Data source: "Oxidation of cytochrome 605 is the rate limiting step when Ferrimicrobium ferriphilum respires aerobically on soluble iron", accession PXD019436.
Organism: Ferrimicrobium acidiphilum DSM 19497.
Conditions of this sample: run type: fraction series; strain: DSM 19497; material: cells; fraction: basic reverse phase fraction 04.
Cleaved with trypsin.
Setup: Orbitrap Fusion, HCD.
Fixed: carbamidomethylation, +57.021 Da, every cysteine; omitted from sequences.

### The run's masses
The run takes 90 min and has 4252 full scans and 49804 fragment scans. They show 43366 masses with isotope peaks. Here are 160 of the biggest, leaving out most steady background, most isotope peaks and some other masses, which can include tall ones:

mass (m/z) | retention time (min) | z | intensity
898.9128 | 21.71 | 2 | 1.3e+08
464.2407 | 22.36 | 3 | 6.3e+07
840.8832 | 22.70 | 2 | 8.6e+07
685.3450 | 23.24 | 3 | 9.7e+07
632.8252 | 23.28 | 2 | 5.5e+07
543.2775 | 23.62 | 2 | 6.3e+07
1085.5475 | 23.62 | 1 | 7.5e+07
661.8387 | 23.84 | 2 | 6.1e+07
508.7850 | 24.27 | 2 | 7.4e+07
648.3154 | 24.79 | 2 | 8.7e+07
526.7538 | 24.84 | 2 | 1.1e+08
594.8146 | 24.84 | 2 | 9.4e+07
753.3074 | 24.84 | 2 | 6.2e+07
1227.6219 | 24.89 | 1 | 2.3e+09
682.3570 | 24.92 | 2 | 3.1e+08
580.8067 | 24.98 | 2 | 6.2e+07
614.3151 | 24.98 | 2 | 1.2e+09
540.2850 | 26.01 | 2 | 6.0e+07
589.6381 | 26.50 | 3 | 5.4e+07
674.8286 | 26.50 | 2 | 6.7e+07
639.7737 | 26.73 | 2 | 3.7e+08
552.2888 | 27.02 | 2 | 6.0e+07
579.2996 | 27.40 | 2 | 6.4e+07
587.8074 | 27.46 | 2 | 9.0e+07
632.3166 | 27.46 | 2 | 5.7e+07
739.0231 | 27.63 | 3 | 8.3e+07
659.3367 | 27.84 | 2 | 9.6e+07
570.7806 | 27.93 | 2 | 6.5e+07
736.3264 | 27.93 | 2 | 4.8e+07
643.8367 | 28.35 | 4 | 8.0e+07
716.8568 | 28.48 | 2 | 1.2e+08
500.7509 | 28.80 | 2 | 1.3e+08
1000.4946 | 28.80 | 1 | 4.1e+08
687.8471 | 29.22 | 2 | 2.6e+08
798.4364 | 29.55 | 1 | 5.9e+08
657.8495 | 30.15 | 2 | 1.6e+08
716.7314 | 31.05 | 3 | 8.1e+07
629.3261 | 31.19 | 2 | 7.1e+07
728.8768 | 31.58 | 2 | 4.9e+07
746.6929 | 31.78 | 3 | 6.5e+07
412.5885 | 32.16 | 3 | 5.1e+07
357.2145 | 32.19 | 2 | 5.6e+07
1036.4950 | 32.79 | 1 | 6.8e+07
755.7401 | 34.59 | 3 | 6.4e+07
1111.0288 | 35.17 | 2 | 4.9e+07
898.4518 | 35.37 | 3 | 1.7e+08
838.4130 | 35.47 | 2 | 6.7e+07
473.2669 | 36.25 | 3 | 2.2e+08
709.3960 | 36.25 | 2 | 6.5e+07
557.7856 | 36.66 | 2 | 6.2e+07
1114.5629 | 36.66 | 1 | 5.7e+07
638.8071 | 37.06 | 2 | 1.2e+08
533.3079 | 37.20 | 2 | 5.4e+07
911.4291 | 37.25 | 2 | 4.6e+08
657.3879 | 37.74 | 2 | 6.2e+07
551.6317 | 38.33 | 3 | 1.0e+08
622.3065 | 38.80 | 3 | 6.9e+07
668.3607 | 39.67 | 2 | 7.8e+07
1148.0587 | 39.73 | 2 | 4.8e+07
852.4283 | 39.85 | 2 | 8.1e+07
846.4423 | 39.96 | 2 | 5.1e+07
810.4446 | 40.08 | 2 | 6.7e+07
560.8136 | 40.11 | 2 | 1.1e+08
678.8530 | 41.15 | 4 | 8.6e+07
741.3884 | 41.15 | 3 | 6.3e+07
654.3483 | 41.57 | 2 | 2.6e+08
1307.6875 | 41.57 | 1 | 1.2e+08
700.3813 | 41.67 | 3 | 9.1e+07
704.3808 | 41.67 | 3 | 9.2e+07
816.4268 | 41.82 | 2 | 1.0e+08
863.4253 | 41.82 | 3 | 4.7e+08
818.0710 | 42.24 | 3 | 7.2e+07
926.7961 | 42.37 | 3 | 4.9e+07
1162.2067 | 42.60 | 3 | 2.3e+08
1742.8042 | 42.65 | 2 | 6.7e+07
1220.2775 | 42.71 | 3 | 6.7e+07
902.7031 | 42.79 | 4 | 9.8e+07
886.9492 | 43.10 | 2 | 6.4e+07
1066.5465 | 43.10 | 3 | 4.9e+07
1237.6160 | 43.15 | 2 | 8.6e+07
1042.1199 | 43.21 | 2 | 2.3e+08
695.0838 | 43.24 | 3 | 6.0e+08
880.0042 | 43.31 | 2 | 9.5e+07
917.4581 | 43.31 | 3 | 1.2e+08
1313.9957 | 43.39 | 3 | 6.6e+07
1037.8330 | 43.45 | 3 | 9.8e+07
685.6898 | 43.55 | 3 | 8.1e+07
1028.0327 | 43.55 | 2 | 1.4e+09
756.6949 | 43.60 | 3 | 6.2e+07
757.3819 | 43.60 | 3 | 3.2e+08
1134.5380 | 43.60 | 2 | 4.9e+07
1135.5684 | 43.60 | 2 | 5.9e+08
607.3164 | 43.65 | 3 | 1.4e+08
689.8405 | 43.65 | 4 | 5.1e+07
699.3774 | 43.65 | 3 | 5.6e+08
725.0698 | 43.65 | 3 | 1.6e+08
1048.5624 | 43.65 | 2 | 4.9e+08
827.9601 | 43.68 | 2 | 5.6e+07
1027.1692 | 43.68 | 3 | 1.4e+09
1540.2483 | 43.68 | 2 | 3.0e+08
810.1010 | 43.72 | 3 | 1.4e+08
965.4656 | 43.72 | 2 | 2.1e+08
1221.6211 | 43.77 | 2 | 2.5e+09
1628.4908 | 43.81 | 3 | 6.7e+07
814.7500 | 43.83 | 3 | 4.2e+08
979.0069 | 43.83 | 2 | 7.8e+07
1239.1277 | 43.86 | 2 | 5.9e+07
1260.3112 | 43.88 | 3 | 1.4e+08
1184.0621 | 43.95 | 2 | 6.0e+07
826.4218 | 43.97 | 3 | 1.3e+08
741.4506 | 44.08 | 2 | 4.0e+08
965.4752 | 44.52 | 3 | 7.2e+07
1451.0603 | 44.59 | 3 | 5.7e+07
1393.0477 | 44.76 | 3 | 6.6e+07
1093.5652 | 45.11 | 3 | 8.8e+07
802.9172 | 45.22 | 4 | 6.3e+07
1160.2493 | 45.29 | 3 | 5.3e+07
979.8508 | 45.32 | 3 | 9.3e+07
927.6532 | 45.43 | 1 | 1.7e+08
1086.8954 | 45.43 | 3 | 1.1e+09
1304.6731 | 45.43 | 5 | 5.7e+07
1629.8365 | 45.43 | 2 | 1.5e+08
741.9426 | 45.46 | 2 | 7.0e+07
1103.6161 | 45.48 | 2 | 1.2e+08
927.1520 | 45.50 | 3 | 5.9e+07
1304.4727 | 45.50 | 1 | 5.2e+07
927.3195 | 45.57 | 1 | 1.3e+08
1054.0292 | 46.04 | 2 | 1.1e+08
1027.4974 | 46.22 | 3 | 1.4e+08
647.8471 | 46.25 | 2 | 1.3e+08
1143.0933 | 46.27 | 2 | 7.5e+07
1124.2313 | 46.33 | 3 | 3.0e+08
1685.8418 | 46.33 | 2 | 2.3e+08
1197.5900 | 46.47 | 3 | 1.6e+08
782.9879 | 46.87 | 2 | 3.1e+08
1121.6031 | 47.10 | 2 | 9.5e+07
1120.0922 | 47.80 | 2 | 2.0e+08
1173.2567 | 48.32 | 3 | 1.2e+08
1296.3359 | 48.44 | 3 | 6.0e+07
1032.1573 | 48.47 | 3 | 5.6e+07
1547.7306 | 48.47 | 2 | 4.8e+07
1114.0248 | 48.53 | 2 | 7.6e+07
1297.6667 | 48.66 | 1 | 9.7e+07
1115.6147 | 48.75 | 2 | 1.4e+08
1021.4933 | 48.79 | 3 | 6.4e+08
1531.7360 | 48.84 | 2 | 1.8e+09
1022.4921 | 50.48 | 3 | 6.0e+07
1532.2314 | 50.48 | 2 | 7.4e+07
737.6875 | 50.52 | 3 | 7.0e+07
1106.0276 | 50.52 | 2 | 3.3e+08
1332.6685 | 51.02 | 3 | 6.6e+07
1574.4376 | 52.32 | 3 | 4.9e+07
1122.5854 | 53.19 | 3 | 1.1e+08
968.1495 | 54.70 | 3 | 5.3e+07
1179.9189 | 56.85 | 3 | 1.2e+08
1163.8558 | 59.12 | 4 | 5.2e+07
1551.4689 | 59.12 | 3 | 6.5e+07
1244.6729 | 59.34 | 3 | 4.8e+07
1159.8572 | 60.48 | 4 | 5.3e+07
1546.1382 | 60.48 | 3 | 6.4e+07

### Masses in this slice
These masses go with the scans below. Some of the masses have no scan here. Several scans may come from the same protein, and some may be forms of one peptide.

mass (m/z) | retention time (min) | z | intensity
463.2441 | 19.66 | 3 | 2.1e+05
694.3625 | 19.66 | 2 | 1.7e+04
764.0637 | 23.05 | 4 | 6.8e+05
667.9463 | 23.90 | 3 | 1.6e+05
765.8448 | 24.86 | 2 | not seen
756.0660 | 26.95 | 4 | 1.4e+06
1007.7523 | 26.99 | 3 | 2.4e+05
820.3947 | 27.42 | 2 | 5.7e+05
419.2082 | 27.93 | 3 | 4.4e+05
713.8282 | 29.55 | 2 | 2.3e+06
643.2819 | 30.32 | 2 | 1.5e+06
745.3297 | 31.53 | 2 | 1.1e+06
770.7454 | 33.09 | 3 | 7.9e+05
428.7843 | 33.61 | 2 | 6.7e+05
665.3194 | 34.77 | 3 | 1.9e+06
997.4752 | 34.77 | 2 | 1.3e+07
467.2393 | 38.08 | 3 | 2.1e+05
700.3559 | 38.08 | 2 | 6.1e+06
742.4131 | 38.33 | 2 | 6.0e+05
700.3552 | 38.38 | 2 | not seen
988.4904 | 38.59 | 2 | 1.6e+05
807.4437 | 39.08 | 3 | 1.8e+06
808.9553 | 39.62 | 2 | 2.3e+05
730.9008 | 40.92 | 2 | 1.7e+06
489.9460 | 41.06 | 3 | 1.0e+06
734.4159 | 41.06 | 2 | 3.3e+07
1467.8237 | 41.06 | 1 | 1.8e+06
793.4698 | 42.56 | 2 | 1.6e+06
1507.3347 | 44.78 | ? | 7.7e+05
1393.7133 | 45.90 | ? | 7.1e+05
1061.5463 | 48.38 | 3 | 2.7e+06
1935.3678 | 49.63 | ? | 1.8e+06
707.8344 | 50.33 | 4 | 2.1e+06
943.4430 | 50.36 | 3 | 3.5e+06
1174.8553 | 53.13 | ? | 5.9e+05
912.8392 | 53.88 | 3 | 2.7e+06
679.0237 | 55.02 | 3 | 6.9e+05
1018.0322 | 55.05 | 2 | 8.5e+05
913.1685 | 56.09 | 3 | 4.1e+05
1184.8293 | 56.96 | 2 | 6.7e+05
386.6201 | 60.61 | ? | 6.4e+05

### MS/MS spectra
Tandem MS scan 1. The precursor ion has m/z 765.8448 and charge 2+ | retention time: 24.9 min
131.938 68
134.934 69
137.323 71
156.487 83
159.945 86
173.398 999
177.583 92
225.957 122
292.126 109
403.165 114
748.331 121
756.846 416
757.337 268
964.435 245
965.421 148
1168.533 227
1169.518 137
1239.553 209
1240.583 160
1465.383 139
Assigned peaks:
- 964.44: y(9)
- 1168.53: y(11) +GF
- 1239.55: y(12) +A
- 292.13: b(2) +QY
- 403.17: b(4)-NH3
- 756.85: prec-H2O^2+
- 757.34: prec-NH3^2+
Match: QYAGFGTAESTNER, probability 0.60 or other, probability 0.40
Source protein: Methylmalonyl-CoA mutase (scpA1, A0A0D8FXW3), if the peptide is right

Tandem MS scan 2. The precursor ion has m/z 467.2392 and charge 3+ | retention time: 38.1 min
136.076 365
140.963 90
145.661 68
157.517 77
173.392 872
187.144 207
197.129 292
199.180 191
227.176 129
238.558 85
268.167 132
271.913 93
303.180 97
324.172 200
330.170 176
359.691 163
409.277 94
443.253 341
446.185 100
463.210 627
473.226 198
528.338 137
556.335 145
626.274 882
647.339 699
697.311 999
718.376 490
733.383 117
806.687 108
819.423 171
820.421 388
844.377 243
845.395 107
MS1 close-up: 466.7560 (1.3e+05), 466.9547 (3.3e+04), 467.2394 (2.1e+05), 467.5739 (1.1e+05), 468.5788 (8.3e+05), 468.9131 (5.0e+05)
Assigned peaks:
- 303.18: y(2) +QR
- 463.21: y(3) +C
- 626.27: y(4) +Y
- 697.31: y(5) +A
- 844.38: y(6) +F
- 227.18: b(2) +II
- 443.25: b(4) +TD
- 556.34: b(5) +I
- 446.19: y(3)-NH3
- 199.18: a(2)
- 528.34: a(5)
- 136.08: imm(Y)
Match: IITDIFAYCQR, probability 0.99
Source protein: Methylmalonyl-CoA mutase (scpA1, A0A0D8FXW3)

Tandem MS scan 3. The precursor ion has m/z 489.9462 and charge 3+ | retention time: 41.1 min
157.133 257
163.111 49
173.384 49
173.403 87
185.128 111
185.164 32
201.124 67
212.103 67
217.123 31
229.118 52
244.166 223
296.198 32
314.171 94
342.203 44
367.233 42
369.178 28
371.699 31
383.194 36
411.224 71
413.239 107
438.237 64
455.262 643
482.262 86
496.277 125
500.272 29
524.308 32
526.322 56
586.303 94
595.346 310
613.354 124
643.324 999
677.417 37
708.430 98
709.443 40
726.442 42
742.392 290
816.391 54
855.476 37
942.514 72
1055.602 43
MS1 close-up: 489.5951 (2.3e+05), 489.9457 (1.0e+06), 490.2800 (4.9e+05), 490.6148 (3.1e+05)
Assigned peaks:
- 244.17: y(2) +PK
- 455.26: y(4) +PN
- 586.30: y(5) +M
- 643.32: y(6) +G
- 742.39: y(7) +V
- 371.70: y(7)^2+
- 855.48: y(8) +L
- 942.51: y(9) +S
- 1055.60: y(10) +L
- 185.13: b(2) +AI
- 314.17: b(3) +E
- 413.24: b(4) +V
- 526.32: b(5) +L
- 613.35: b(6) +S
- 726.44: b(7) +L
- 438.24: y(4)-NH3
- 595.35: b(6)-H2O
- 708.43: b(7)-H2O
- 157.13: a(2)
- 201.12: internal LS
- 212.10: internal PN
- 229.12: internal EV
- 342.20: internal IEV
Match: AIEVLSLVGMPNPK, probability 0.99
Source protein: Glutathione import ATP-binding protein GsiA (gsiA2, A0A0D8FYC1)

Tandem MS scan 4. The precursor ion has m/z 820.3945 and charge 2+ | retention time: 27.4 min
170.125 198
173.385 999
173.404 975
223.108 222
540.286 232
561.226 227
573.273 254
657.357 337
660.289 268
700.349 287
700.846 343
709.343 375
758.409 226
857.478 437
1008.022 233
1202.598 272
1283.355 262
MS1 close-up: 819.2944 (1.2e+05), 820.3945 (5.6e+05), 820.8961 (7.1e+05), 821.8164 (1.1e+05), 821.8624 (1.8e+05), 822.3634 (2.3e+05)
Assigned peaks:
- 223.11: y(2) +FG
- 657.36: b(7)
- 758.41: b(8) +T
- 857.48: b(9) +V
- 1202.60: b(12) +EES
- 709.34: b(14)^2+ +NT
- 540.29: b(6)-H2O
- 700.35: b(14)-H2O^2+
- 700.85: b(14)-H2O^2+ isotope
Match: VGKDGTVTVEESNTFG, probability 0.90
Source protein: Chaperonin GroEL (groEL2, A0A0D8FX83)

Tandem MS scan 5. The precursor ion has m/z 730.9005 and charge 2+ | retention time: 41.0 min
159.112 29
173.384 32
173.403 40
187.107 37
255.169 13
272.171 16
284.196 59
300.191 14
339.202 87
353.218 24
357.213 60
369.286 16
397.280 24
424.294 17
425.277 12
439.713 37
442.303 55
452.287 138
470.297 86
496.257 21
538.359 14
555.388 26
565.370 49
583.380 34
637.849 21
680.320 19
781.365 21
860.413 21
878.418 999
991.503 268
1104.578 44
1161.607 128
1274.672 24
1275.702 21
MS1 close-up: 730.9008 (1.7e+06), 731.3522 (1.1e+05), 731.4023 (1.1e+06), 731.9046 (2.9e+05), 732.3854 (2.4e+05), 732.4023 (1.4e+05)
Assigned peaks:
- 272.17: y(2) +PR
- 680.32: y(6)
- 781.37: y(7) +T
- 878.42: y(8) +P
- 439.71: y(8)^2+
- 991.50: y(9) +L
- 496.26: y(9)^2+
- 1104.58: y(10) +L
- 1161.61: y(11) +G
- 637.85: y(12)^2+ +L
- 187.11: b(2) +SV
- 300.19: b(3) +L
- 357.21: b(4) +G
- 470.30: b(5) +L
- 583.38: b(6) +L
- 860.41: y(8)-H2O
- 339.20: b(4)-H2O
- 452.29: b(5)-H2O
- 565.37: b(6)-H2O
- 159.11: a(2)
- 442.30: a(5)
- 555.39: a(6)
- 284.20: internal LGL
- 397.28: internal LGLL
- 425.28: internal LLPT
Match: SVLGLLPTGGYMPR, probability 0.99
Source protein: Glutathione import ATP-binding protein GsiA (gsiA2, A0A0D8FYC1)

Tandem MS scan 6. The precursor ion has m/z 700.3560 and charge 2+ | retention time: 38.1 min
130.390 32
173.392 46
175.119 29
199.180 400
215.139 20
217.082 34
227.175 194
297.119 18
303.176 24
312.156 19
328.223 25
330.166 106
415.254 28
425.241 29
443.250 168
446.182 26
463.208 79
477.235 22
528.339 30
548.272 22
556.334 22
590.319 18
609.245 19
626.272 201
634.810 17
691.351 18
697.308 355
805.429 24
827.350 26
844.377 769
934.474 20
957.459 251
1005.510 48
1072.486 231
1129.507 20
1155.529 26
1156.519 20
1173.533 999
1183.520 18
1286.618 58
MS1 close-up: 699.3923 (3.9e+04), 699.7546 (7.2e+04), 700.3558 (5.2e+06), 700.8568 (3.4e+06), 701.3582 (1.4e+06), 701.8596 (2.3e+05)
The same neutral mass as scan 2, at another charge and at about the same time. Recurring here: scan 2's b(2), b(4), b(5), y(2), y(3), y(4), y(5) and y(6).
Assigned peaks:
- 175.12: y(1) +R
- 303.18: y(2) +Q
- 463.21: y(3) +C
- 626.27: y(4) +Y
- 697.31: y(5) +A
- 844.38: y(6) +F
- 957.46: y(7) +I
- 1072.49: y(8) +D
- 1173.53: y(9) +T
- 1286.62: y(10) +I
- 227.18: b(2) +II
- 328.22: b(3) +T
- 443.25: b(4) +D
- 556.33: b(5) +I
- 446.18: y(3)-NH3
- 609.25: y(4)-NH3
- 827.35: y(6)-NH3
- 1155.53: y(9)-H2O
- 1156.52: y(9)-NH3
- 634.81: y(10)-H2O^2+
- 425.24: b(4)-H2O
- 199.18: a(2)
- 415.25: a(4)
- 528.34: a(5)
- 691.35: prec-H2O^2+
- 215.14: internal IT
- 217.08: internal TD
- 312.16: internal ITD-H2O
- 330.17: internal ITD
- 477.24: internal TDIF
Match: IITDIFAYCQR, probability 0.99
Source protein: Methylmalonyl-CoA mutase (scpA1, A0A0D8FXW3)

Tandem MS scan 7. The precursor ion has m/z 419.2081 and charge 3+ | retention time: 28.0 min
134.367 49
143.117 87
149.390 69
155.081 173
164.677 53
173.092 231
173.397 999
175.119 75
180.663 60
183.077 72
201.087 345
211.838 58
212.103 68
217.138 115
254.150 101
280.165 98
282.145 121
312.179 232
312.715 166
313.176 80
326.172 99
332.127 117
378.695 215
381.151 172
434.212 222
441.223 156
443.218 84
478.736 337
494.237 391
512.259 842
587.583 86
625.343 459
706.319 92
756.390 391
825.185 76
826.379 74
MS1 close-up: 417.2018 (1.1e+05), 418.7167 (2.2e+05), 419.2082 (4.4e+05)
Assigned peaks:
- 175.12: y(1) +R
- 312.18: y(2) +H
- 441.22: y(3) +E
- 512.26: y(4) +A
- 625.34: y(5) +I
- 313.18: y(5)^2+
- 756.39: y(6) +M
- 378.70: y(6)^2+
- 443.22: y(7)^2+ +E
- 478.74: y(8)^2+ +A
- 201.09: b(2) +EA
- 434.21: y(7)-H2O^2+
- 183.08: b(2)-H2O
- 282.15: b(3)-H2O
- 173.09: a(2)
- 332.13: internal AEM
Match: EAVAEMIAEHR, probability 0.99
Source protein: Hemerythrin HHE cation binding domain protein (FEAC_20940, A0A0D8FV30)

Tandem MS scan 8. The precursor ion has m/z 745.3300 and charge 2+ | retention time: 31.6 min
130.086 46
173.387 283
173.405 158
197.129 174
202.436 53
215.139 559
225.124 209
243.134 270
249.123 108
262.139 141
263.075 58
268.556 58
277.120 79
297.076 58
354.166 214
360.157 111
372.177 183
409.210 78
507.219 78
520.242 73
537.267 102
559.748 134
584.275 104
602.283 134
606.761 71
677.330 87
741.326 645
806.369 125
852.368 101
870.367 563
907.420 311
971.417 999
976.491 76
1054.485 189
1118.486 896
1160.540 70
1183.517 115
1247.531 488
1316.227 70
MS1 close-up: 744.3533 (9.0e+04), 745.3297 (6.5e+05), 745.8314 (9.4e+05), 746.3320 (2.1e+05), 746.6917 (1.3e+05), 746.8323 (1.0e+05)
Assigned peaks:
- 262.14: y(2) +DK
- 409.21: y(3) +F
- 537.27: y(4) +Q
- 741.33: y(6) +GM(+15.99)
- 870.37: y(7) +E
- 971.42: y(8) +T
- 1118.49: y(9) +F
- 559.75: y(9)^2+
- 1247.53: y(10) +E
- 243.13: b(2) +EL
- 372.18: b(3) +E
- 806.37: b(7)
- 130.09: y(1)-NH3
- 520.24: y(4)-NH3
- 677.33: y(6)-CH4SO
- 852.37: y(7)-H2O
- 907.42: y(8)-CH4SO
- 1054.49: y(9)-CH4SO
- 225.12: b(2)-H2O
- 354.17: b(3)-H2O
- 602.28: b(5)-H2O
- 215.14: a(2)
- 249.12: internal FT
- 277.12: internal EF
Match: ELEFTEGM(+15.99)QFDK, probability 0.99
Source protein: Chaperonin GroEL (groEL2, A0A0D8FX83)

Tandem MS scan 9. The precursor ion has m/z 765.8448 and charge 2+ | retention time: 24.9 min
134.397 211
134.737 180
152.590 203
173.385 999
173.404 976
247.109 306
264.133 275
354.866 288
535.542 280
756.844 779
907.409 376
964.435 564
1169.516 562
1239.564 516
Assigned peaks:
- 907.41: y(8)
- 964.44: y(9) +G
- 1239.56: y(12) +AGF
- 264.13: a(2)
- 756.84: prec-H2O^2+
Match: QYAGFGTAESTNER, probability 0.60 or other, probability 0.40
Source protein: Methylmalonyl-CoA mutase (scpA1, A0A0D8FXW3), if the peptide is right

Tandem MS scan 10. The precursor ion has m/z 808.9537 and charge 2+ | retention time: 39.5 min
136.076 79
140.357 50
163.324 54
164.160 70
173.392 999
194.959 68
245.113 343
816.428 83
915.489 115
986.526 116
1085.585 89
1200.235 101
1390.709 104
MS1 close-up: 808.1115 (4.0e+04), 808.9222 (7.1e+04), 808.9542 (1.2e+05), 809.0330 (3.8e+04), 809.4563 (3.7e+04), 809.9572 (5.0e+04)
Assigned peaks:
- 816.43: y(8)
- 915.49: y(9) +V
- 986.53: y(10) +A
- 1085.59: y(11) +V
- 1390.71: y(14) +ASF
Match: ILASFVAVAETSGVPR, probability 0.90
Source protein: Methylmalonyl-CoA mutase large subunit (mutB, A0A0D8FW88)

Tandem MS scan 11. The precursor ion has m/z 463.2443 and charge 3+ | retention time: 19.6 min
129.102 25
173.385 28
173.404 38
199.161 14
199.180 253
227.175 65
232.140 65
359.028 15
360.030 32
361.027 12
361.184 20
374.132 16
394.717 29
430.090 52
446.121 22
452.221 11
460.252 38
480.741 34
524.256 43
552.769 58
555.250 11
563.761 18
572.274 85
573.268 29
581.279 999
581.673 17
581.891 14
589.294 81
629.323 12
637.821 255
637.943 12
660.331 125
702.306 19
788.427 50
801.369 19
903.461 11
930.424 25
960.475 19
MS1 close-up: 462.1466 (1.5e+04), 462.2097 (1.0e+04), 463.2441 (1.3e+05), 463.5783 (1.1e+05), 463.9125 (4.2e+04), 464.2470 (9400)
Assigned peaks:
- 232.14: y(2) +GR
- 361.18: y(3) +E
- 460.25: y(4) +V
- 589.29: y(5) +E
- 660.33: y(6) +A
- 788.43: y(7) +K
- 394.72: y(7)^2+
- 903.46: y(8) +D
- 960.48: y(9) +G
- 480.74: y(9)^2+
- 524.26: y(10)^2+ +S
- 552.77: y(11)^2+ +G
- 581.28: y(12)^2+ +G
- 637.82: y(13)^2+ +I
- 227.18: b(2) +II
- 572.27: y(5)-NH3
- 199.18: a(2)
Match: IIGGSGDKAEVEGR, probability 0.99
Source protein: Chaperonin GroEL (groEL2, A0A0D8FX83)

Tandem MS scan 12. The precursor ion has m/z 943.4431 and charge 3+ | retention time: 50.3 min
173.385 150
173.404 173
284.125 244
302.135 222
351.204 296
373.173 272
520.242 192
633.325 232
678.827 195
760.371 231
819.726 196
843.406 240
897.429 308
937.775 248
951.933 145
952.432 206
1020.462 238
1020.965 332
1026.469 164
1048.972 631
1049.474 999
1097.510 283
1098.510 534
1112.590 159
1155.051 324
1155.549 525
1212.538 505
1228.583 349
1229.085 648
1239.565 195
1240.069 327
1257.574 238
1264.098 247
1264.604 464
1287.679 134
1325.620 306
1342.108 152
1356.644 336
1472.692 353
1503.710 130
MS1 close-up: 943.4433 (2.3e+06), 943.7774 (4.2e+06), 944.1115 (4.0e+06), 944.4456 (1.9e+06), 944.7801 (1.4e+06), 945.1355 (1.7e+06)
Assigned peaks:
- 351.20: y(3) +GFK
- 760.37: y(6) +FFD
- 897.43: y(7) +H
- 1026.47: y(8) +E
- 1097.51: y(9) +A
- 1212.54: y(10) +D
- 1325.62: y(11) +L
- 1472.69: y(12) +F
- 843.41: y(14)^2+ +NV
- 951.93: y(16)^2+ +GC
- 1020.46: y(17)^2+ +H
- 1048.97: y(18)^2+ +G
- 1098.51: y(19)^2+ +V
- 1155.05: y(20)^2+ +L
- 1228.58: y(21)^2+ +F
- 1264.10: y(22)^2+ +A
- 302.14: b(3) +DSV
- 373.17: b(4) +A
- 520.24: b(5) +F
- 633.33: b(6) +L
- 1257.57: b(12)
- 1356.64: b(13) +V
- 678.83: b(13)^2+
- 1503.71: b(14) +F
- 1239.57: b(22)^2+
- 284.13: b(3)-H2O
- 937.78: prec-NH3^3+
- 952.43: y(16)^2+ isotope
- 1020.97: y(17)^2+ isotope
- 1049.47: y(18)^2+ isotope
- 1155.55: y(20)^2+ isotope
- 1229.09: y(21)^2+ isotope
- 1240.07: b(22)^2+ isotope
- 1264.60: y(22)^2+ isotope
Match: DSVAFLVGHGCNVFLDAEHFFDGFK, probability 0.99
Source protein: Citramalate synthase (leuA2, A0A0D8FW24)

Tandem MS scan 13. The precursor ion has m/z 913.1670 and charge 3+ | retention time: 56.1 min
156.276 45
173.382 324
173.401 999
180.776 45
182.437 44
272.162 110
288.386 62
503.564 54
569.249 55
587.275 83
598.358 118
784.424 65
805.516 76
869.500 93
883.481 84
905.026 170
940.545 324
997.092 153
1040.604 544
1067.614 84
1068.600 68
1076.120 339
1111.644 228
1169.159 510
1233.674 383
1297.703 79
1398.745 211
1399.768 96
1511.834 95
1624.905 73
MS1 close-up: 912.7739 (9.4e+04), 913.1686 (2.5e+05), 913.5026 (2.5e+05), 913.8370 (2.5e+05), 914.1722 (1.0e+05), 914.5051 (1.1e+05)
Assigned peaks:
- 598.36: y(5)
- 784.42: y(7) +AD
- 883.48: y(8) +V
- 1067.61: y(10) +AL
- 1297.70: y(12) +TE
- 1398.75: y(13) +T
- 1511.83: y(14) +L
- 1624.91: y(15) +L
- 869.50: y(16)^2+ +L
- 905.03: y(17)^2+ +A
- 940.55: y(18)^2+ +A
- 997.09: y(19)^2+ +I
- 1040.60: y(20)^2+ +S
- 1076.12: y(21)^2+ +A
- 1111.64: y(22)^2+ +A
- 1169.16: y(23)^2+ +N(+0.98)
- 1233.67: y(24)^2+ +Q(+0.98)
- 272.16: b(3) +SAL
- 587.28: b(6) +Q(+0.98)N(+0.98)A
Match: SALQ(+0.98)N(+0.98)AASIAALLLTTEALVADKPEPK, probability 0.98
Source protein: Chaperonin GroEL (groEL2, A0A0D8FX83)

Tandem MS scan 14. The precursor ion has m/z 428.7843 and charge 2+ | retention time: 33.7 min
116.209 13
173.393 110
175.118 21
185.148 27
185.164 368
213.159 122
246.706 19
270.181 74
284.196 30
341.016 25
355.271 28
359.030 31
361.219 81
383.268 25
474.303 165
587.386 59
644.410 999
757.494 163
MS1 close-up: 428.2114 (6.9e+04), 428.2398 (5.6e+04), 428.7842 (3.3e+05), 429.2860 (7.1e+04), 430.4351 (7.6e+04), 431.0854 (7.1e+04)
Assigned peaks:
- 175.12: y(1) +R
- 361.22: y(3) +VS
- 474.30: y(4) +L
- 587.39: y(5) +L
- 644.41: y(6) +G
- 757.49: y(7) +L
- 213.16: b(2) +VL
- 270.18: b(3) +G
- 383.27: b(4) +L
- 185.16: a(2)
- 355.27: a(4)
- 284.20: internal LGL
Match: VLGLLVSR, probability 0.99
Source protein: Thymidylate synthase ThyX (thyX, A0A0D8FYU4)

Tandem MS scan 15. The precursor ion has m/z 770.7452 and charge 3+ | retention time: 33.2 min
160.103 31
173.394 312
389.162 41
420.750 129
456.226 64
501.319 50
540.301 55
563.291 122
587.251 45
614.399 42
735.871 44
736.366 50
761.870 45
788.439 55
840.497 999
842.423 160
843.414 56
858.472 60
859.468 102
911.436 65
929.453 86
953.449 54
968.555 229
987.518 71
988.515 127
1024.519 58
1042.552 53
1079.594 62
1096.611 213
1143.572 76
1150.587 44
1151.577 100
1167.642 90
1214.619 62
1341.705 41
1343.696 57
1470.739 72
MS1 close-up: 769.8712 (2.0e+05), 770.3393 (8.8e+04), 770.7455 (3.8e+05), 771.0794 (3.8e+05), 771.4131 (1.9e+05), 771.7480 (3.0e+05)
Assigned peaks:
- 501.32: y(4)
- 614.40: y(5) +L
- 840.50: y(7) +PE
- 420.75: y(7)^2+
- 968.56: y(8) +Q
- 1096.61: y(9) +Q
- 1167.64: y(10) +A
- 842.42: b(8)
- 929.45: b(9) +S
- 1143.57: b(11) +LT
- 1214.62: b(12) +A
- 1470.74: b(14) +QQ
- 735.87: b(14)^2+
- 1079.59: y(9)-NH3
- 540.30: y(9)-NH3^2+
- 911.44: b(9)-H2O
- 456.23: b(9)-H2O^2+
- 1024.52: b(10)-H2O
- 563.29: b(11)-H2O^2+
- 736.37: b(14)^2+ isotope
Match: FHTQTAGVSLTAQQPELNIVR, probability 0.90
Source protein: Methylmalonyl-CoA mutase large subunit (mutB, A0A0D8FW88)

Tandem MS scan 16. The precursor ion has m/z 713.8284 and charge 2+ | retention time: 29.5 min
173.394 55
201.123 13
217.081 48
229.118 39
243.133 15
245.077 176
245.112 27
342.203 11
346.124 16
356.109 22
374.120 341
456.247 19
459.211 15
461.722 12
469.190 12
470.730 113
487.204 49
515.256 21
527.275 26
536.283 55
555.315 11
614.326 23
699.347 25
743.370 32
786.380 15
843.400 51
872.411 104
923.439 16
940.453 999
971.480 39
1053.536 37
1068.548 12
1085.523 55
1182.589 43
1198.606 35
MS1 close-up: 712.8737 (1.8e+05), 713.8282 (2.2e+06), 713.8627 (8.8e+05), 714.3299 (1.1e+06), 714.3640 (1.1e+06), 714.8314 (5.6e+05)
Assigned peaks:
- 536.28: y(4)
- 699.35: y(5) +Y
- 786.38: y(6) +S
- 843.40: y(7) +G
- 940.45: y(8) +P
- 470.73: y(8)^2+
- 1053.54: y(9) +L
- 527.28: y(9)^2+
- 1182.59: y(10) +E
- 245.08: b(2) +DE
- 374.12: b(3) +E
- 487.20: b(4) +L
- 461.72: y(8)-H2O^2+
- 356.11: b(3)-H2O
- 469.19: b(4)-H2O
- 217.08: a(2)
- 346.12: a(3)
- 459.21: a(4)
- 243.13: internal EL
Match: DEELPGSYPYTR, probability 0.99
Source protein: Methylmalonyl-CoA mutase large subunit (mutB, A0A0D8FW88)

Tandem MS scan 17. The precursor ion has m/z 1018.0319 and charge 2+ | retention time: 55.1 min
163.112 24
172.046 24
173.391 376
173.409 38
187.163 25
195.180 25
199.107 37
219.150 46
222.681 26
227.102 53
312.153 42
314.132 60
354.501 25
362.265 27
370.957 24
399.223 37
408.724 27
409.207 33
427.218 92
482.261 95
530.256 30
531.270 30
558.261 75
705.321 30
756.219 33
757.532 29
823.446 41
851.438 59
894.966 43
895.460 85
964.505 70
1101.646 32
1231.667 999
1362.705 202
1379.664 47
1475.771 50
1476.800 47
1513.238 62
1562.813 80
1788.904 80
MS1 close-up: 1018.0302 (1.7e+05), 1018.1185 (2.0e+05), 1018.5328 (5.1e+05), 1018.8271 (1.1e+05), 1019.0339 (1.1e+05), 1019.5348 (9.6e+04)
Assigned peaks:
- 851.44: y(7)
- 964.51: y(8) +L
- 1231.67: y(11) +PAV
- 1362.71: y(12) +M
- 1475.77: y(13) +L
- 1562.81: y(14) +S
- 1788.90: y(16) +PE
- 894.97: y(16)^2+
- 219.15: a(2)
- 199.11: internal PE-CO
- 227.10: internal PE
- 314.13: internal PES
- 427.22: internal PESL
- 558.26: internal PESLM
- 895.46: y(16)^2+ isotope
Match: FVPESLMPAVLELESAFR, probability 0.90
Source protein: Tryptophan synthase beta chain (trpB, A0A0D8FSK7)

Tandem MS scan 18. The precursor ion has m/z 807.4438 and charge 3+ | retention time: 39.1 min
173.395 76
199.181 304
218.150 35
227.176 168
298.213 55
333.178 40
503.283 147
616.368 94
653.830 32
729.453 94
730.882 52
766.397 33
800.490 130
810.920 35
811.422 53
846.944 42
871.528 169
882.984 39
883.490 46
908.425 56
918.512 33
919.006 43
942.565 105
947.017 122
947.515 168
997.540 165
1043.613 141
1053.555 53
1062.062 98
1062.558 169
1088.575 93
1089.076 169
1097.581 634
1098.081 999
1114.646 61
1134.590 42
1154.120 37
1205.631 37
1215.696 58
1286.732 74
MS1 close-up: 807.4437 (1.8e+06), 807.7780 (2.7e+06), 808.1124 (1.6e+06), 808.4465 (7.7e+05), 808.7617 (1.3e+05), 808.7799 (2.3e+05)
Assigned peaks:
- 218.15: y(2) +AK
- 333.18: y(3) +D
- 503.28: y(5) +GL
- 616.37: y(6) +L
- 729.45: y(7) +L
- 800.49: y(8) +A
- 871.53: y(9) +A
- 942.57: y(10) +A
- 1043.61: y(11) +T
- 1114.65: y(12) +A
- 1215.70: y(13) +T
- 1286.73: y(14) +A
- 882.98: y(19)^2+
- 918.51: y(20)^2+ +A
- 947.02: y(21)^2+ +G
- 997.54: y(22)^2+ +T
- 1062.06: y(23)^2+ +E
- 1097.58: y(24)^2+ +A
- 1154.12: y(25)^2+ +I
- 227.18: b(2) +LI
- 298.21: b(3) +A
- 1134.59: b(12)
- 1205.63: b(13) +A
- 810.92: b(18)^2+
- 1053.56: y(23)-NH3^2+
- 1088.58: y(24)-H2O^2+
- 1089.08: y(24)-NH3^2+
- 730.88: b(16)-H2O^2+
- 766.40: b(17)-H2O^2+
- 199.18: a(2)
- 811.42: b(18)^2+ isotope
- 883.49: y(19)^2+ isotope
- 919.01: y(20)^2+ isotope
- 947.52: y(21)^2+ isotope
- 1062.56: y(23)^2+ isotope
- 1098.08: y(24)^2+ isotope
Match: LIAETGAGQHGVATATAAALLGLDAK, probability 0.99
Source protein: Tryptophan synthase beta chain (trpB, A0A0D8FSK7)

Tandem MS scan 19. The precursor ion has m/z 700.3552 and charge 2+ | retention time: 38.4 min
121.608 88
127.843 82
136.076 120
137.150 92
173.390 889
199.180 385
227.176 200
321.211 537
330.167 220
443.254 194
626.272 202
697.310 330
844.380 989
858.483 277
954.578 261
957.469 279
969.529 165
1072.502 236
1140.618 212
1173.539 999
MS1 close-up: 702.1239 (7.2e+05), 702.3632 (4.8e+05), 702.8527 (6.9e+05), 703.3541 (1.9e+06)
Same neutral mass as scan 2, in a different charge state and at about the same time. The peaks in common include that scan's b(2), b(4), y(4), y(5) and y(6).
Assigned peaks:
- 626.27: y(4)
- 697.31: y(5) +A
- 844.38: y(6) +F
- 957.47: y(7) +I
- 1072.50: y(8) +D
- 1173.54: y(9) +T
- 227.18: b(2) +II
- 443.25: b(4) +TD
- 199.18: a(2)
- 330.17: internal ITD
- 136.08: imm(Y)
Match: IITDIFAYCQR, probability 0.99
Source protein: Methylmalonyl-CoA mutase (scpA1, A0A0D8FXW3)

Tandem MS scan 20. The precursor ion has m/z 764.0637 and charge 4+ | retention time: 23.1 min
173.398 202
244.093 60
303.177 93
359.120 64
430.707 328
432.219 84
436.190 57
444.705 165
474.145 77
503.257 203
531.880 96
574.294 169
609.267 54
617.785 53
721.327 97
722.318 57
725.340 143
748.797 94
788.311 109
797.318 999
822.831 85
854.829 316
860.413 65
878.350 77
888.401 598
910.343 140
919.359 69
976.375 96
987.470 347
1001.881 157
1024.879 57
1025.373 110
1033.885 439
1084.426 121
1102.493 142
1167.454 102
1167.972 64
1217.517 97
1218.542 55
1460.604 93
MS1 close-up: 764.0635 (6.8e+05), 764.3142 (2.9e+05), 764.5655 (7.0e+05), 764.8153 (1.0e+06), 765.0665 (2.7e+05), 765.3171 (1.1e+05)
Assigned peaks:
- 303.18: y(2) +QR
- 432.22: y(3) +E
- 503.26: y(4) +A
- 574.29: y(5) +A
- 721.33: y(6) +M(+15.99)
- 748.80: y(13)^2+
- 797.32: y(14)^2+ +P
- 531.88: y(14)^3+
- 854.83: y(15)^2+ +D
- 976.38: y(17)^2+ +DQ
- 1033.89: y(18)^2+ +D
- 725.34: b(6)
- 888.40: b(7) +Y
- 444.71: b(7)^2+
- 987.47: b(8) +V
- 1102.49: b(9) +D
- 1217.52: b(10) +D
- 609.27: b(10)^2+
- 1460.60: b(12) +QD
- 788.31: y(14)-H2O^2+
- 822.83: y(15)-CH4SO^2+
- 910.34: y(16)-NH3^2+
- 1001.88: y(18)-CH4SO^2+
- 1024.88: y(18)-H2O^2+
- 1025.37: y(18)-NH3^2+
- 436.19: b(7)-NH3^2+
- 1084.43: b(19)-H2O^2+
- 860.41: a(7)
- 244.09: internal DQ
- 359.12: internal DDQ
- 474.15: internal DDQD
Match: VTIHCNYVDDQDPSSHDDSM(+15.99)M(+15.99)AAEQR, probability 0.99
Source protein: Crotonyl-CoA reductase (ccr, A0A0D8FTF6)

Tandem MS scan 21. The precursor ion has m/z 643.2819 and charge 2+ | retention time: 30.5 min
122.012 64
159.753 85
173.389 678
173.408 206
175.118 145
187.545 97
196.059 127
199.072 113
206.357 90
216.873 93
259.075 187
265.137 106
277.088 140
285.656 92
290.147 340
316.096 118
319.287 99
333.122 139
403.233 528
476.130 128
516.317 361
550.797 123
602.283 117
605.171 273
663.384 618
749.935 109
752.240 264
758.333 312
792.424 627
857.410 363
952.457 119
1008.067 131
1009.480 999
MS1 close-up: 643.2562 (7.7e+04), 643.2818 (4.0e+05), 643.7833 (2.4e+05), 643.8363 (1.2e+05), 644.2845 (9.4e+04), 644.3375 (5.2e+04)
Assigned peaks:
- 175.12: y(1) +R
- 290.15: y(2) +D
- 403.23: y(3) +I
- 516.32: y(4) +I
- 663.38: y(5) +F
- 792.42: y(6) +E
- 952.46: y(7) +C
- 1009.48: y(8) +G
- 277.09: b(2) +EM(+15.99)
- 259.08: b(2)-H2O
- 316.10: b(3)-H2O
- 476.13: b(4)-H2O
- 605.17: b(5)-H2O
- 752.24: b(6)-H2O
Match: EM(+15.99)GCEFIIDR, probability 0.99
Source protein: Crotonyl-CoA reductase (ccr, A0A0D8FTF6)

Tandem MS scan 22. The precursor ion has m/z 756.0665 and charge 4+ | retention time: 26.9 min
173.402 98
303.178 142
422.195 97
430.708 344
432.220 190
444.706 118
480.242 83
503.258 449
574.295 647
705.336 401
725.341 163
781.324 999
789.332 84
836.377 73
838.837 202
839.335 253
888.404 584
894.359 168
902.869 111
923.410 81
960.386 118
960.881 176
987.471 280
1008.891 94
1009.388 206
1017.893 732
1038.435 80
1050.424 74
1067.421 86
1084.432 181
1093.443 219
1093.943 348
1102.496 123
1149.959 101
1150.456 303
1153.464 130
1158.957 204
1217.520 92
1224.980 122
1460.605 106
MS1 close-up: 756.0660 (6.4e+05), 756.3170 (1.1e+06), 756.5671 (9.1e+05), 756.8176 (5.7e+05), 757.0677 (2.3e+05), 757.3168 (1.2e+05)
Relative to scan 20, the neutral mass is about 31.99 Da lighter. Shared peaks include that scan's b(8), b(9), b(10), b(12), y(2), y(3), y(4) and y(5). Moved by the same mass, divided by the ion's charge: scan 20's y(14)^2+ to 781.32, y(15)^2+ to 838.84, y(17)^2+ to 960.39, y(18)^2+ to 1017.89.
Assigned peaks:
- 303.18: y(2) +QR
- 432.22: y(3) +E
- 503.26: y(4) +A
- 574.30: y(5) +A
- 705.34: y(6) +M
- 836.38: y(7) +M
- 923.41: y(8) +S
- 1038.44: y(9) +D
- 1153.46: y(10) +D
- 781.32: y(14)^2+
- 838.84: y(15)^2+ +D
- 902.87: y(16)^2+ +Q
- 960.39: y(17)^2+ +D
- 1017.89: y(18)^2+ +D
- 1067.42: y(19)^2+ +V
- 725.34: b(6)
- 888.40: b(7) +Y
- 444.71: b(7)^2+
- 987.47: b(8) +V
- 1102.50: b(9) +D
- 1217.52: b(10) +D
- 1460.61: b(12) +QD
- 1093.44: b(19)^2+
- 1158.96: b(20)^2+ +M
- 894.36: y(16)-NH3^2+
- 1008.89: y(18)-H2O^2+
- 1009.39: y(18)-NH3^2+
- 1084.43: b(19)-H2O^2+
- 1149.96: b(20)-H2O^2+
- 1150.46: b(20)-NH3^2+
- 839.34: y(15)^2+ isotope
- 960.88: y(17)^2+ isotope
- 1093.94: b(19)^2+ isotope
Match: VTIHCNYVDDQDPSSHDDSMMAAEQR, probability 0.99
Source protein: Crotonyl-CoA reductase (ccr, A0A0D8FTF6)

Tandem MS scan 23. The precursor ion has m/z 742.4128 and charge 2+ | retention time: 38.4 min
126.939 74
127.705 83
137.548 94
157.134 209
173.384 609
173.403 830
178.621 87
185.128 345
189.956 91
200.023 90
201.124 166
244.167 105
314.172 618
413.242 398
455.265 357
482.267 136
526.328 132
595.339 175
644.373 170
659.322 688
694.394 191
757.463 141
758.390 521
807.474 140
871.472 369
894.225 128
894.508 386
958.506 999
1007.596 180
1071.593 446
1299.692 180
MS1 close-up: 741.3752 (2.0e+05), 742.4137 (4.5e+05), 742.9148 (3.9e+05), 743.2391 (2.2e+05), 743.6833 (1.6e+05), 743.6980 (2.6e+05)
Compared with scan 3, this peptide measures about 15.99 Da heavier. The peaks in common include scan 3's b(2), b(3), b(4), b(5), y(2) and y(4). Shifted by that mass: scan 3's y(6) to 659.32, y(7) to 758.39, y(8) to 871.47, y(9) to 958.51, y(10) to 1071.59.
Assigned peaks:
- 244.17: y(2) +PK
- 455.27: y(4) +PN
- 659.32: y(6) +GM(+15.99)
- 758.39: y(7) +V
- 871.47: y(8) +L
- 958.51: y(9) +S
- 1071.59: y(10) +L
- 1299.69: y(12) +EV
- 185.13: b(2) +AI
- 314.17: b(3) +E
- 413.24: b(4) +V
- 526.33: b(5) +L
- 694.39: y(7)-CH4SO
- 807.47: y(8)-CH4SO
- 894.51: y(9)-CH4SO
- 1007.60: y(10)-CH4SO
- 157.13: a(2)
- 201.12: internal LS
Match: AIEVLSLVGM(+15.99)PNPK, probability 0.99
Source protein: Glutathione import ATP-binding protein GsiA (gsiA2, A0A0D8FYC1)

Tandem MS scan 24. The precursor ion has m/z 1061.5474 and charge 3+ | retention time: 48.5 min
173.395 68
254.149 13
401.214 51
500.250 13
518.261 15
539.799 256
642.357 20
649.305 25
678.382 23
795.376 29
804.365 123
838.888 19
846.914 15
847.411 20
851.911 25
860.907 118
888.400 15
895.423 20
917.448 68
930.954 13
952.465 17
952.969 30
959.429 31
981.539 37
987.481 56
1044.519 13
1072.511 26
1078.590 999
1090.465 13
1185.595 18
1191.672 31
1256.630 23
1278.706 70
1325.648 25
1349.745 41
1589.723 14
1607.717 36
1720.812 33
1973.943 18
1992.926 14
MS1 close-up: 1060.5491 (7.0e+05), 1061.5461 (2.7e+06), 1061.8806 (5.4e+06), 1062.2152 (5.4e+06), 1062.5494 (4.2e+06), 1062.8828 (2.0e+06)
Assigned peaks:
- 401.21: y(3) +PER
- 642.36: y(6) +GAI
- 981.54: y(9) +PLE
- 1078.59: y(10) +P
- 539.80: y(10)^2+
- 1191.67: y(11) +I
- 1278.71: y(12) +S
- 1349.75: y(13) +A
- 518.26: b(4)
- 649.31: b(5) +M
- 1607.72: b(13)
- 804.37: b(13)^2+
- 1720.81: b(14) +L
- 860.91: b(14)^2+
- 917.45: b(15)^2+ +L
- 952.97: b(16)^2+ +A
- 500.25: b(4)-H2O
- 1589.72: b(13)-H2O
- 1973.94: b(17)-H2O
- 987.48: b(17)-H2O^2+
- 1044.52: b(18)-NH3^2+
Match: ELFQMPYHPYTEALLASIPPLEGAIPER, probability 0.90
Source protein: Glutathione import ATP-binding protein GsiA (gsiA2, A0A0D8FYC1)

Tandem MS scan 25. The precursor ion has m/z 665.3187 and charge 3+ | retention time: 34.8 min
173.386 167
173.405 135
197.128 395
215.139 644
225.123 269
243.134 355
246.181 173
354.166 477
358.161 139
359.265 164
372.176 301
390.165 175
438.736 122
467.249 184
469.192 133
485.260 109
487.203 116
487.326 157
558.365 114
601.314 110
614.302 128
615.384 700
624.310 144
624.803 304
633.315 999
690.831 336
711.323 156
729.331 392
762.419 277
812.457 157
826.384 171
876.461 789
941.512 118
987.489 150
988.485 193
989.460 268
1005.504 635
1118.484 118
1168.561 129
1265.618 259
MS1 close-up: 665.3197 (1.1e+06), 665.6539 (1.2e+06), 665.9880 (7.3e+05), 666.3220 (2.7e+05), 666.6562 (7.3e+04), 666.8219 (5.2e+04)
Assigned peaks:
- 246.18: y(2) +VK
- 359.27: y(3) +L
- 487.33: y(4) +Q
- 558.37: y(5) +A
- 615.38: y(6) +G
- 762.42: y(7) +M(+15.99)
- 876.46: y(8) +N
- 438.74: y(8)^2+
- 1005.50: y(9) +E
- 1168.56: y(10) +Y
- 1265.62: y(11) +P
- 633.32: y(11)^2+
- 690.83: y(12)^2+ +D
- 243.13: b(2) +EI
- 372.18: b(3) +E
- 485.26: b(4) +L
- 614.30: b(5) +E
- 729.33: b(6) +D
- 826.38: b(7) +P
- 989.46: b(8) +Y
- 1118.48: b(9) +E
- 941.51: y(9)-CH4SO
- 987.49: y(9)-H2O
- 988.49: y(9)-NH3
- 601.31: y(11)-CH4SO^2+
- 624.31: y(11)-H2O^2+
- 624.80: y(11)-NH3^2+
- 225.12: b(2)-H2O
- 354.17: b(3)-H2O
- 467.25: b(4)-H2O
- 711.32: b(6)-H2O
- 215.14: a(2)
- 358.16: internal LED
- 390.17: internal PYE
- 487.20: internal ELED
Match: EIELEDPYENM(+15.99)GAQLVK, probability 0.99
Source protein: Chaperonin GroEL (groEL2, A0A0D8FX83)

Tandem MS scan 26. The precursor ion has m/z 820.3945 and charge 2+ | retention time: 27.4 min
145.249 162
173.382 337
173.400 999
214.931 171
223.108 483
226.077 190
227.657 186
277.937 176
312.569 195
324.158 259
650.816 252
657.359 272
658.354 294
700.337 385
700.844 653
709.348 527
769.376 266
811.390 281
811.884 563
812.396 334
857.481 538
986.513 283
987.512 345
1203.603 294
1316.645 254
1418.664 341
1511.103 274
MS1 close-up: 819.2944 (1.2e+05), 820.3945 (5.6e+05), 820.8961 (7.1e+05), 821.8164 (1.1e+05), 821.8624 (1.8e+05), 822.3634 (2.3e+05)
The same precursor as scan 4 and at about the same time. Shared peaks include that scan's b(7), b(9), b(14)^2+ and y(2).
Assigned peaks:
- 223.11: y(2) +FG
- 324.16: y(3) +T
- 657.36: b(7)
- 857.48: b(9) +TV
- 986.51: b(10) +E
- 1316.65: b(13) +ESN
- 709.35: b(14)^2+ +T
- 700.34: b(14)-H2O^2+
- 700.84: b(14)-NH3^2+
- 811.39: prec-H2O^2+
- 811.88: prec-NH3^2+
- 987.51: b(10) isotope
Match: VGKDGTVTVEESNTFG, probability 0.90
Source protein: Chaperonin GroEL (groEL2, A0A0D8FX83)

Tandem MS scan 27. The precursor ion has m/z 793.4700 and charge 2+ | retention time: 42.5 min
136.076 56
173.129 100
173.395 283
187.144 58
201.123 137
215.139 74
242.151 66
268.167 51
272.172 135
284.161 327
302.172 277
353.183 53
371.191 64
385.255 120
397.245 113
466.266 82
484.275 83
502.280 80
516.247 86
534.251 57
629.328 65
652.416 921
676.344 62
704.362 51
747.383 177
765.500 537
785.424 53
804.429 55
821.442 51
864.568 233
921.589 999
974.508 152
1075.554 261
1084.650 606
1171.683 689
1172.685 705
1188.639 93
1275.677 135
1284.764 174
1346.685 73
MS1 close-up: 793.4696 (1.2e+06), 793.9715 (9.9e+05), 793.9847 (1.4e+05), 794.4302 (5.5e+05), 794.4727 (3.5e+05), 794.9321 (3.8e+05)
Assigned peaks:
- 272.17: y(2) +PR
- 385.26: y(3) +I
- 652.42: y(6) +PAV
- 765.50: y(7) +I
- 864.57: y(8) +V
- 921.59: y(9) +G
- 1084.65: y(10) +Y
- 1171.68: y(11) +S
- 1284.76: y(12) +L
- 201.12: b(2) +SL
- 302.17: b(3) +T
- 821.44: b(8)
- 284.16: b(3)-H2O
- 397.25: b(4)-H2O
- 484.28: b(5)-H2O
- 704.36: b(7)-H2O
- 173.13: a(2)
- 187.14: internal LT-CO
- 215.14: internal LT
- 268.17: internal PAV
- 136.08: imm(Y)
- 1172.69: y(11) isotope
Match: SLTLSYGVIPAVIPR, probability 0.99
Source protein: Pyruvate kinase (pyk, A0A0D8FYA1)

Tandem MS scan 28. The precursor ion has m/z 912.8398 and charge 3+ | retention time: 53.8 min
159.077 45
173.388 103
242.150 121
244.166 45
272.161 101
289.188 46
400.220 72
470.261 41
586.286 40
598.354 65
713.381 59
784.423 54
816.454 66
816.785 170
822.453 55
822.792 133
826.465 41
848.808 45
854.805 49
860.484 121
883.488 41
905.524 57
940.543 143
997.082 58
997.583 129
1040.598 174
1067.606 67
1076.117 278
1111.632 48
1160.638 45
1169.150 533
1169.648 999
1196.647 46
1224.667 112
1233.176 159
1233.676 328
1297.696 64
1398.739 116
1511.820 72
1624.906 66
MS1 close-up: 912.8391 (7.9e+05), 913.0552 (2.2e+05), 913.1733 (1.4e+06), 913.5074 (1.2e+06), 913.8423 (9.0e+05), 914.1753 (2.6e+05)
Against scan 13, this peptide measures about 0.98 Da lighter. Recurring here: scan 13's y(14), y(15), y(18)^2+, y(19)^2+, y(20)^2+, y(21)^2+, y(22)^2+ and y(23)^2+. Moved by the same mass, divided by the ion's charge: scan 13's b(6) to 586.29, y(24)^2+ to 1233.18.
Assigned peaks:
- 244.17: y(2) +PK
- 470.26: y(4) +PE
- 598.35: y(5) +K
- 713.38: y(6) +D
- 784.42: y(7) +A
- 883.49: y(8) +V
- 1067.61: y(10) +AL
- 1196.65: y(11) +E
- 1297.70: y(12) +T
- 1398.74: y(13) +T
- 1511.82: y(14) +L
- 1624.91: y(15) +L
- 940.54: y(18)^2+ +AAL
- 997.08: y(19)^2+ +I
- 1040.60: y(20)^2+ +S
- 1076.12: y(21)^2+ +A
- 1111.63: y(22)^2+ +A
- 1169.15: y(23)^2+ +N(+0.98)
- 1233.18: y(24)^2+ +Q
- 822.45: y(24)^3+
- 159.08: b(2) +SA
- 272.16: b(3) +L
- 400.22: b(4) +Q
- 586.29: b(6) +N(+0.98)A
- 1160.64: y(23)-NH3^2+
- 1224.67: y(24)-NH3^2+
- 242.15: internal LQ
- 822.79: y(24)^3+ isotope
- 997.58: y(19)^2+ isotope
- 1169.65: y(23)^2+ isotope
- 1233.68: y(24)^2+ isotope
Match: SALQN(+0.98)AASIAALLLTTEALVADKPEPK, probability 0.98
Source protein: Chaperonin GroEL (groEL2, A0A0D8FX83)

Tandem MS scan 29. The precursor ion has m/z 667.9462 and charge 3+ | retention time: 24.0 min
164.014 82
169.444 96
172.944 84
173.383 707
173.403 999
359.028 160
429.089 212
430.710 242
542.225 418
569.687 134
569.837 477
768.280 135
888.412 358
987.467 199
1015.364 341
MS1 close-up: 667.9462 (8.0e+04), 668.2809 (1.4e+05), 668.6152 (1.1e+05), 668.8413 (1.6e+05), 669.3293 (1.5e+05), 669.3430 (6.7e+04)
Assigned peaks:
- 542.23: y(5)
- 1015.36: y(9)
- 888.41: b(7)
- 987.47: b(8) +V
- 768.28: y(7)-NH3
Match: VTIHCNYVDDQDPSSHD, probability 0.60 or other, probability 0.40
Source protein: Crotonyl-CoA reductase (ccr, A0A0D8FTF6), if the peptide is right

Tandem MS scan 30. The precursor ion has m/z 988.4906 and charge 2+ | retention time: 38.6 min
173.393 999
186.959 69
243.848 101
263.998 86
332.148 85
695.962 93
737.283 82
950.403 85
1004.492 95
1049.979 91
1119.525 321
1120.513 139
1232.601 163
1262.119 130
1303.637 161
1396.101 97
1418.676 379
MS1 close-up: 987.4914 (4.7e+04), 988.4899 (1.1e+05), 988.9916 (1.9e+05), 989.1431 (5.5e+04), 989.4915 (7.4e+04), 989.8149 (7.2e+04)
Assigned peaks:
- 1004.49: y(10)
- 1119.53: y(11) +N(+0.98)
- 1232.60: y(12) +I
- 1303.64: y(13) +A
- 1418.68: y(14) +D
- 332.15: b(3) +TTE
Match: TTELIDAIN(+0.98)ADATGEELAK, probability 0.90
Source protein: Crotonyl-CoA reductase (ccr, A0A0D8FTF6)

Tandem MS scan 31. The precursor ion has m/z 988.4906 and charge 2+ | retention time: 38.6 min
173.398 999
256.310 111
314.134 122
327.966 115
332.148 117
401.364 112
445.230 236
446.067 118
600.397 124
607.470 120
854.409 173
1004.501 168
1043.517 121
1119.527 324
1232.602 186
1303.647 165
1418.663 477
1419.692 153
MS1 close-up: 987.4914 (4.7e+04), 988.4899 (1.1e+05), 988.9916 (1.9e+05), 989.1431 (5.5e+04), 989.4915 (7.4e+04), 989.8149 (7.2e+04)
The same precursor as scan 30 and at about the same time. The peaks in common include that scan's b(3), y(10), y(11), y(12), y(13) and y(14).
Assigned peaks:
- 1004.50: y(10)
- 1119.53: y(11) +N(+0.98)
- 1232.60: y(12) +I
- 1303.65: y(13) +A
- 1418.66: y(14) +D
- 332.15: b(3) +TTE
- 445.23: b(4) +L
- 1043.52: b(10)
- 314.13: b(3)-H2O
Match: TTELIDAIN(+0.98)ADATGEELAK, probability 0.90
Source protein: Crotonyl-CoA reductase (ccr, A0A0D8FTF6)

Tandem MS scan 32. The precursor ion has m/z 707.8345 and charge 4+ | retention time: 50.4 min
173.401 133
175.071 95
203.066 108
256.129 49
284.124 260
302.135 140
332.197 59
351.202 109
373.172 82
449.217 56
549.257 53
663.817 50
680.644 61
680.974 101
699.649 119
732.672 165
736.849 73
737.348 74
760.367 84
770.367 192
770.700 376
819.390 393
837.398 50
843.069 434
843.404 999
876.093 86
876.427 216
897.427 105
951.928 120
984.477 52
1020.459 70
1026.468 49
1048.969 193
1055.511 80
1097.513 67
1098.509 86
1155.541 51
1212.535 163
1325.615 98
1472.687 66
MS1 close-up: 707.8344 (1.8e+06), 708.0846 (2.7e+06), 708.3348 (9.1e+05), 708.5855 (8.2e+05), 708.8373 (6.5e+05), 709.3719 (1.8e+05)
Same neutral mass as scan 12, in a different charge state and at about the same time. The peaks in common include that scan's y(10), y(11), y(12), y(14)^2+, y(16)^2+, y(17)^2+, y(18)^2+ and y(19)^2+.
Assigned peaks:
- 351.20: y(3) +GFK
- 760.37: y(6) +FFD
- 897.43: y(7) +H
- 449.22: y(7)^2+
- 1026.47: y(8) +E
- 1097.51: y(9) +A
- 549.26: y(9)^2+
- 1212.54: y(10) +D
- 1325.62: y(11) +L
- 1472.69: y(12) +F
- 736.85: y(12)^2+
- 843.40: y(14)^2+ +NV
- 951.93: y(16)^2+ +GC
- 1020.46: y(17)^2+ +H
- 680.64: y(17)^3+
- 1048.97: y(18)^2+ +G
- 699.65: y(18)^3+
- 1098.51: y(19)^2+ +V
- 732.67: y(19)^3+
- 770.37: y(20)^3+ +L
- 819.39: y(21)^3+ +F
- 843.07: y(22)^3+ +A
- 876.09: y(23)^3+ +V
- 203.07: b(2) +DS
- 302.14: b(3) +V
- 373.17: b(4) +A
- 284.12: b(3)-H2O
- 175.07: a(2)
- 332.20: internal AFL
- 680.97: y(17)^3+ isotope
- 737.35: y(12)^2+ isotope
- 770.70: y(20)^3+ isotope
- 876.43: y(23)^3+ isotope
Match: DSVAFLVGHGCNVFLDAEHFFDGFK, probability 0.99
Source protein: Citramalate synthase (leuA2, A0A0D8FW24)

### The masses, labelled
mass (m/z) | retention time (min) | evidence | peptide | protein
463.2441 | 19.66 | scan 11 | IIGGSGDKAEVEGR | groEL2
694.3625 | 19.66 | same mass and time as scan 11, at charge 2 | IIGGSGDKAEVEGR | groEL2
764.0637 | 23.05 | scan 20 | VTIHCNYVDDQDPSSHDDSM(+15.99)M(+15.99)AAEQR | ccr
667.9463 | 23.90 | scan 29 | VTIHCNYVDDQDPSSHD (uncertain) | ccr, if the peptide is right
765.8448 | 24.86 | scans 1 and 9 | QYAGFGTAESTNER (uncertain) | scpA1, if the peptide is right
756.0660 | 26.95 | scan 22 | VTIHCNYVDDQDPSSHDDSMMAAEQR | ccr
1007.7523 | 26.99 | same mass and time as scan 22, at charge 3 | VTIHCNYVDDQDPSSHDDSMMAAEQR | ccr
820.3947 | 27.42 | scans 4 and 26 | VGKDGTVTVEESNTFG | groEL2
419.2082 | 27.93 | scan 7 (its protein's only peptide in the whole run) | EAVAEMIAEHR | Hemerythrin HHE cation binding domain protein (A0A0D8FV30) (rests on one peptide)
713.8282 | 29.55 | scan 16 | DEELPGSYPYTR | mutB
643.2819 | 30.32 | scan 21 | EM(+15.99)GCEFIIDR | ccr
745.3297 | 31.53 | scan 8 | ELEFTEGM(+15.99)QFDK | groEL2
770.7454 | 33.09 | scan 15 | FHTQTAGVSLTAQQPELNIVR | mutB
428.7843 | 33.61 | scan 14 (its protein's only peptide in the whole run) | VLGLLVSR | thyX (rests on one peptide)
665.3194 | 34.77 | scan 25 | EIELEDPYENM(+15.99)GAQLVK | groEL2
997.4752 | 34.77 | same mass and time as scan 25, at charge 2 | EIELEDPYENM(+15.99)GAQLVK | groEL2
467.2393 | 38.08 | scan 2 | IITDIFAYCQR | scpA1
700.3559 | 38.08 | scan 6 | IITDIFAYCQR | scpA1
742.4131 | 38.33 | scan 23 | AIEVLSLVGM(+15.99)PNPK | gsiA2
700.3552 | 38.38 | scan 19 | IITDIFAYCQR | scpA1
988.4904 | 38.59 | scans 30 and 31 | TTELIDAIN(+0.98)ADATGEELAK | ccr
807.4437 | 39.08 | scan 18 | LIAETGAGQHGVATATAAALLGLDAK | trpB
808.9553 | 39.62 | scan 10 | ILASFVAVAETSGVPR | mutB
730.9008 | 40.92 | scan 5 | SVLGLLPTGGYMPR | gsiA2
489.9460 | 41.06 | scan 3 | AIEVLSLVGMPNPK | gsiA2
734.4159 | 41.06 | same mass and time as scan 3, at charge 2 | AIEVLSLVGMPNPK | gsiA2
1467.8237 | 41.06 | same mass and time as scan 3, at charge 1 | AIEVLSLVGMPNPK | gsiA2
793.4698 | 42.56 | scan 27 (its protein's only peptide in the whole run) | SLTLSYGVIPAVIPR | pyk (rests on one peptide)
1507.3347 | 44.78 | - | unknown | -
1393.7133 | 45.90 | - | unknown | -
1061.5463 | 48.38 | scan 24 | ELFQMPYHPYTEALLASIPPLEGAIPER | gsiA2
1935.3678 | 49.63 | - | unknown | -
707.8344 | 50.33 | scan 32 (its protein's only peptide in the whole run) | DSVAFLVGHGCNVFLDAEHFFDGFK | leuA2 (rests on one peptide)
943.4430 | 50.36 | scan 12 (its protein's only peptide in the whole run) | DSVAFLVGHGCNVFLDAEHFFDGFK | leuA2 (rests on one peptide)
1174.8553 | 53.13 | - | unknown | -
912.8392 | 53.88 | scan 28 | SALQN(+0.98)AASIAALLLTTEALVADKPEPK | groEL2
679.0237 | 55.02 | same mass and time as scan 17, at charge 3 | FVPESLMPAVLELESAFR | trpB
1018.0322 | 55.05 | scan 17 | FVPESLMPAVLELESAFR | trpB
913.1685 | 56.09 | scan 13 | SALQ(+0.98)N(+0.98)AASIAALLLTTEALVADKPEPK | groEL2
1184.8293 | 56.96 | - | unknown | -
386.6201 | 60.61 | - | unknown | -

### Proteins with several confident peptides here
- Scans 3, 5, 23 and 24: 3 peptides of Glutathione import ATP-binding protein GsiA (gsiA2, A0A0D8FYC1). These scans cover residues 52-65, 131-144 and 240-267 of its 679 residues.
- Scans 4, 8, 11, 13, 25, 26 and 28: 5 peptides of Chaperonin GroEL (groEL2, A0A0D8FX83). These scans cover residues 58-74, 167-182, 184-195, 330-343 and 501-527 of its 550 residues.
- Scans 10, 15 and 16: 3 peptides of Methylmalonyl-CoA mutase large subunit (mutB, A0A0D8FW88). These scans cover residues 48-59, 161-176 and 315-335 of its 552 residues.
- Scans 17 and 18: 2 peptides of Tryptophan synthase beta chain (trpB, A0A0D8FSK7). These scans cover residues 21-38 and 111-136 of its 394 residues.
- Scans 20, 21, 22, 30 and 31: 3 peptides of Crotonyl-CoA reductase (ccr, A0A0D8FTF6). These scans cover residues 2-20, 142-167 and 268-277 of its 454 residues. Scan 29 may belong here too.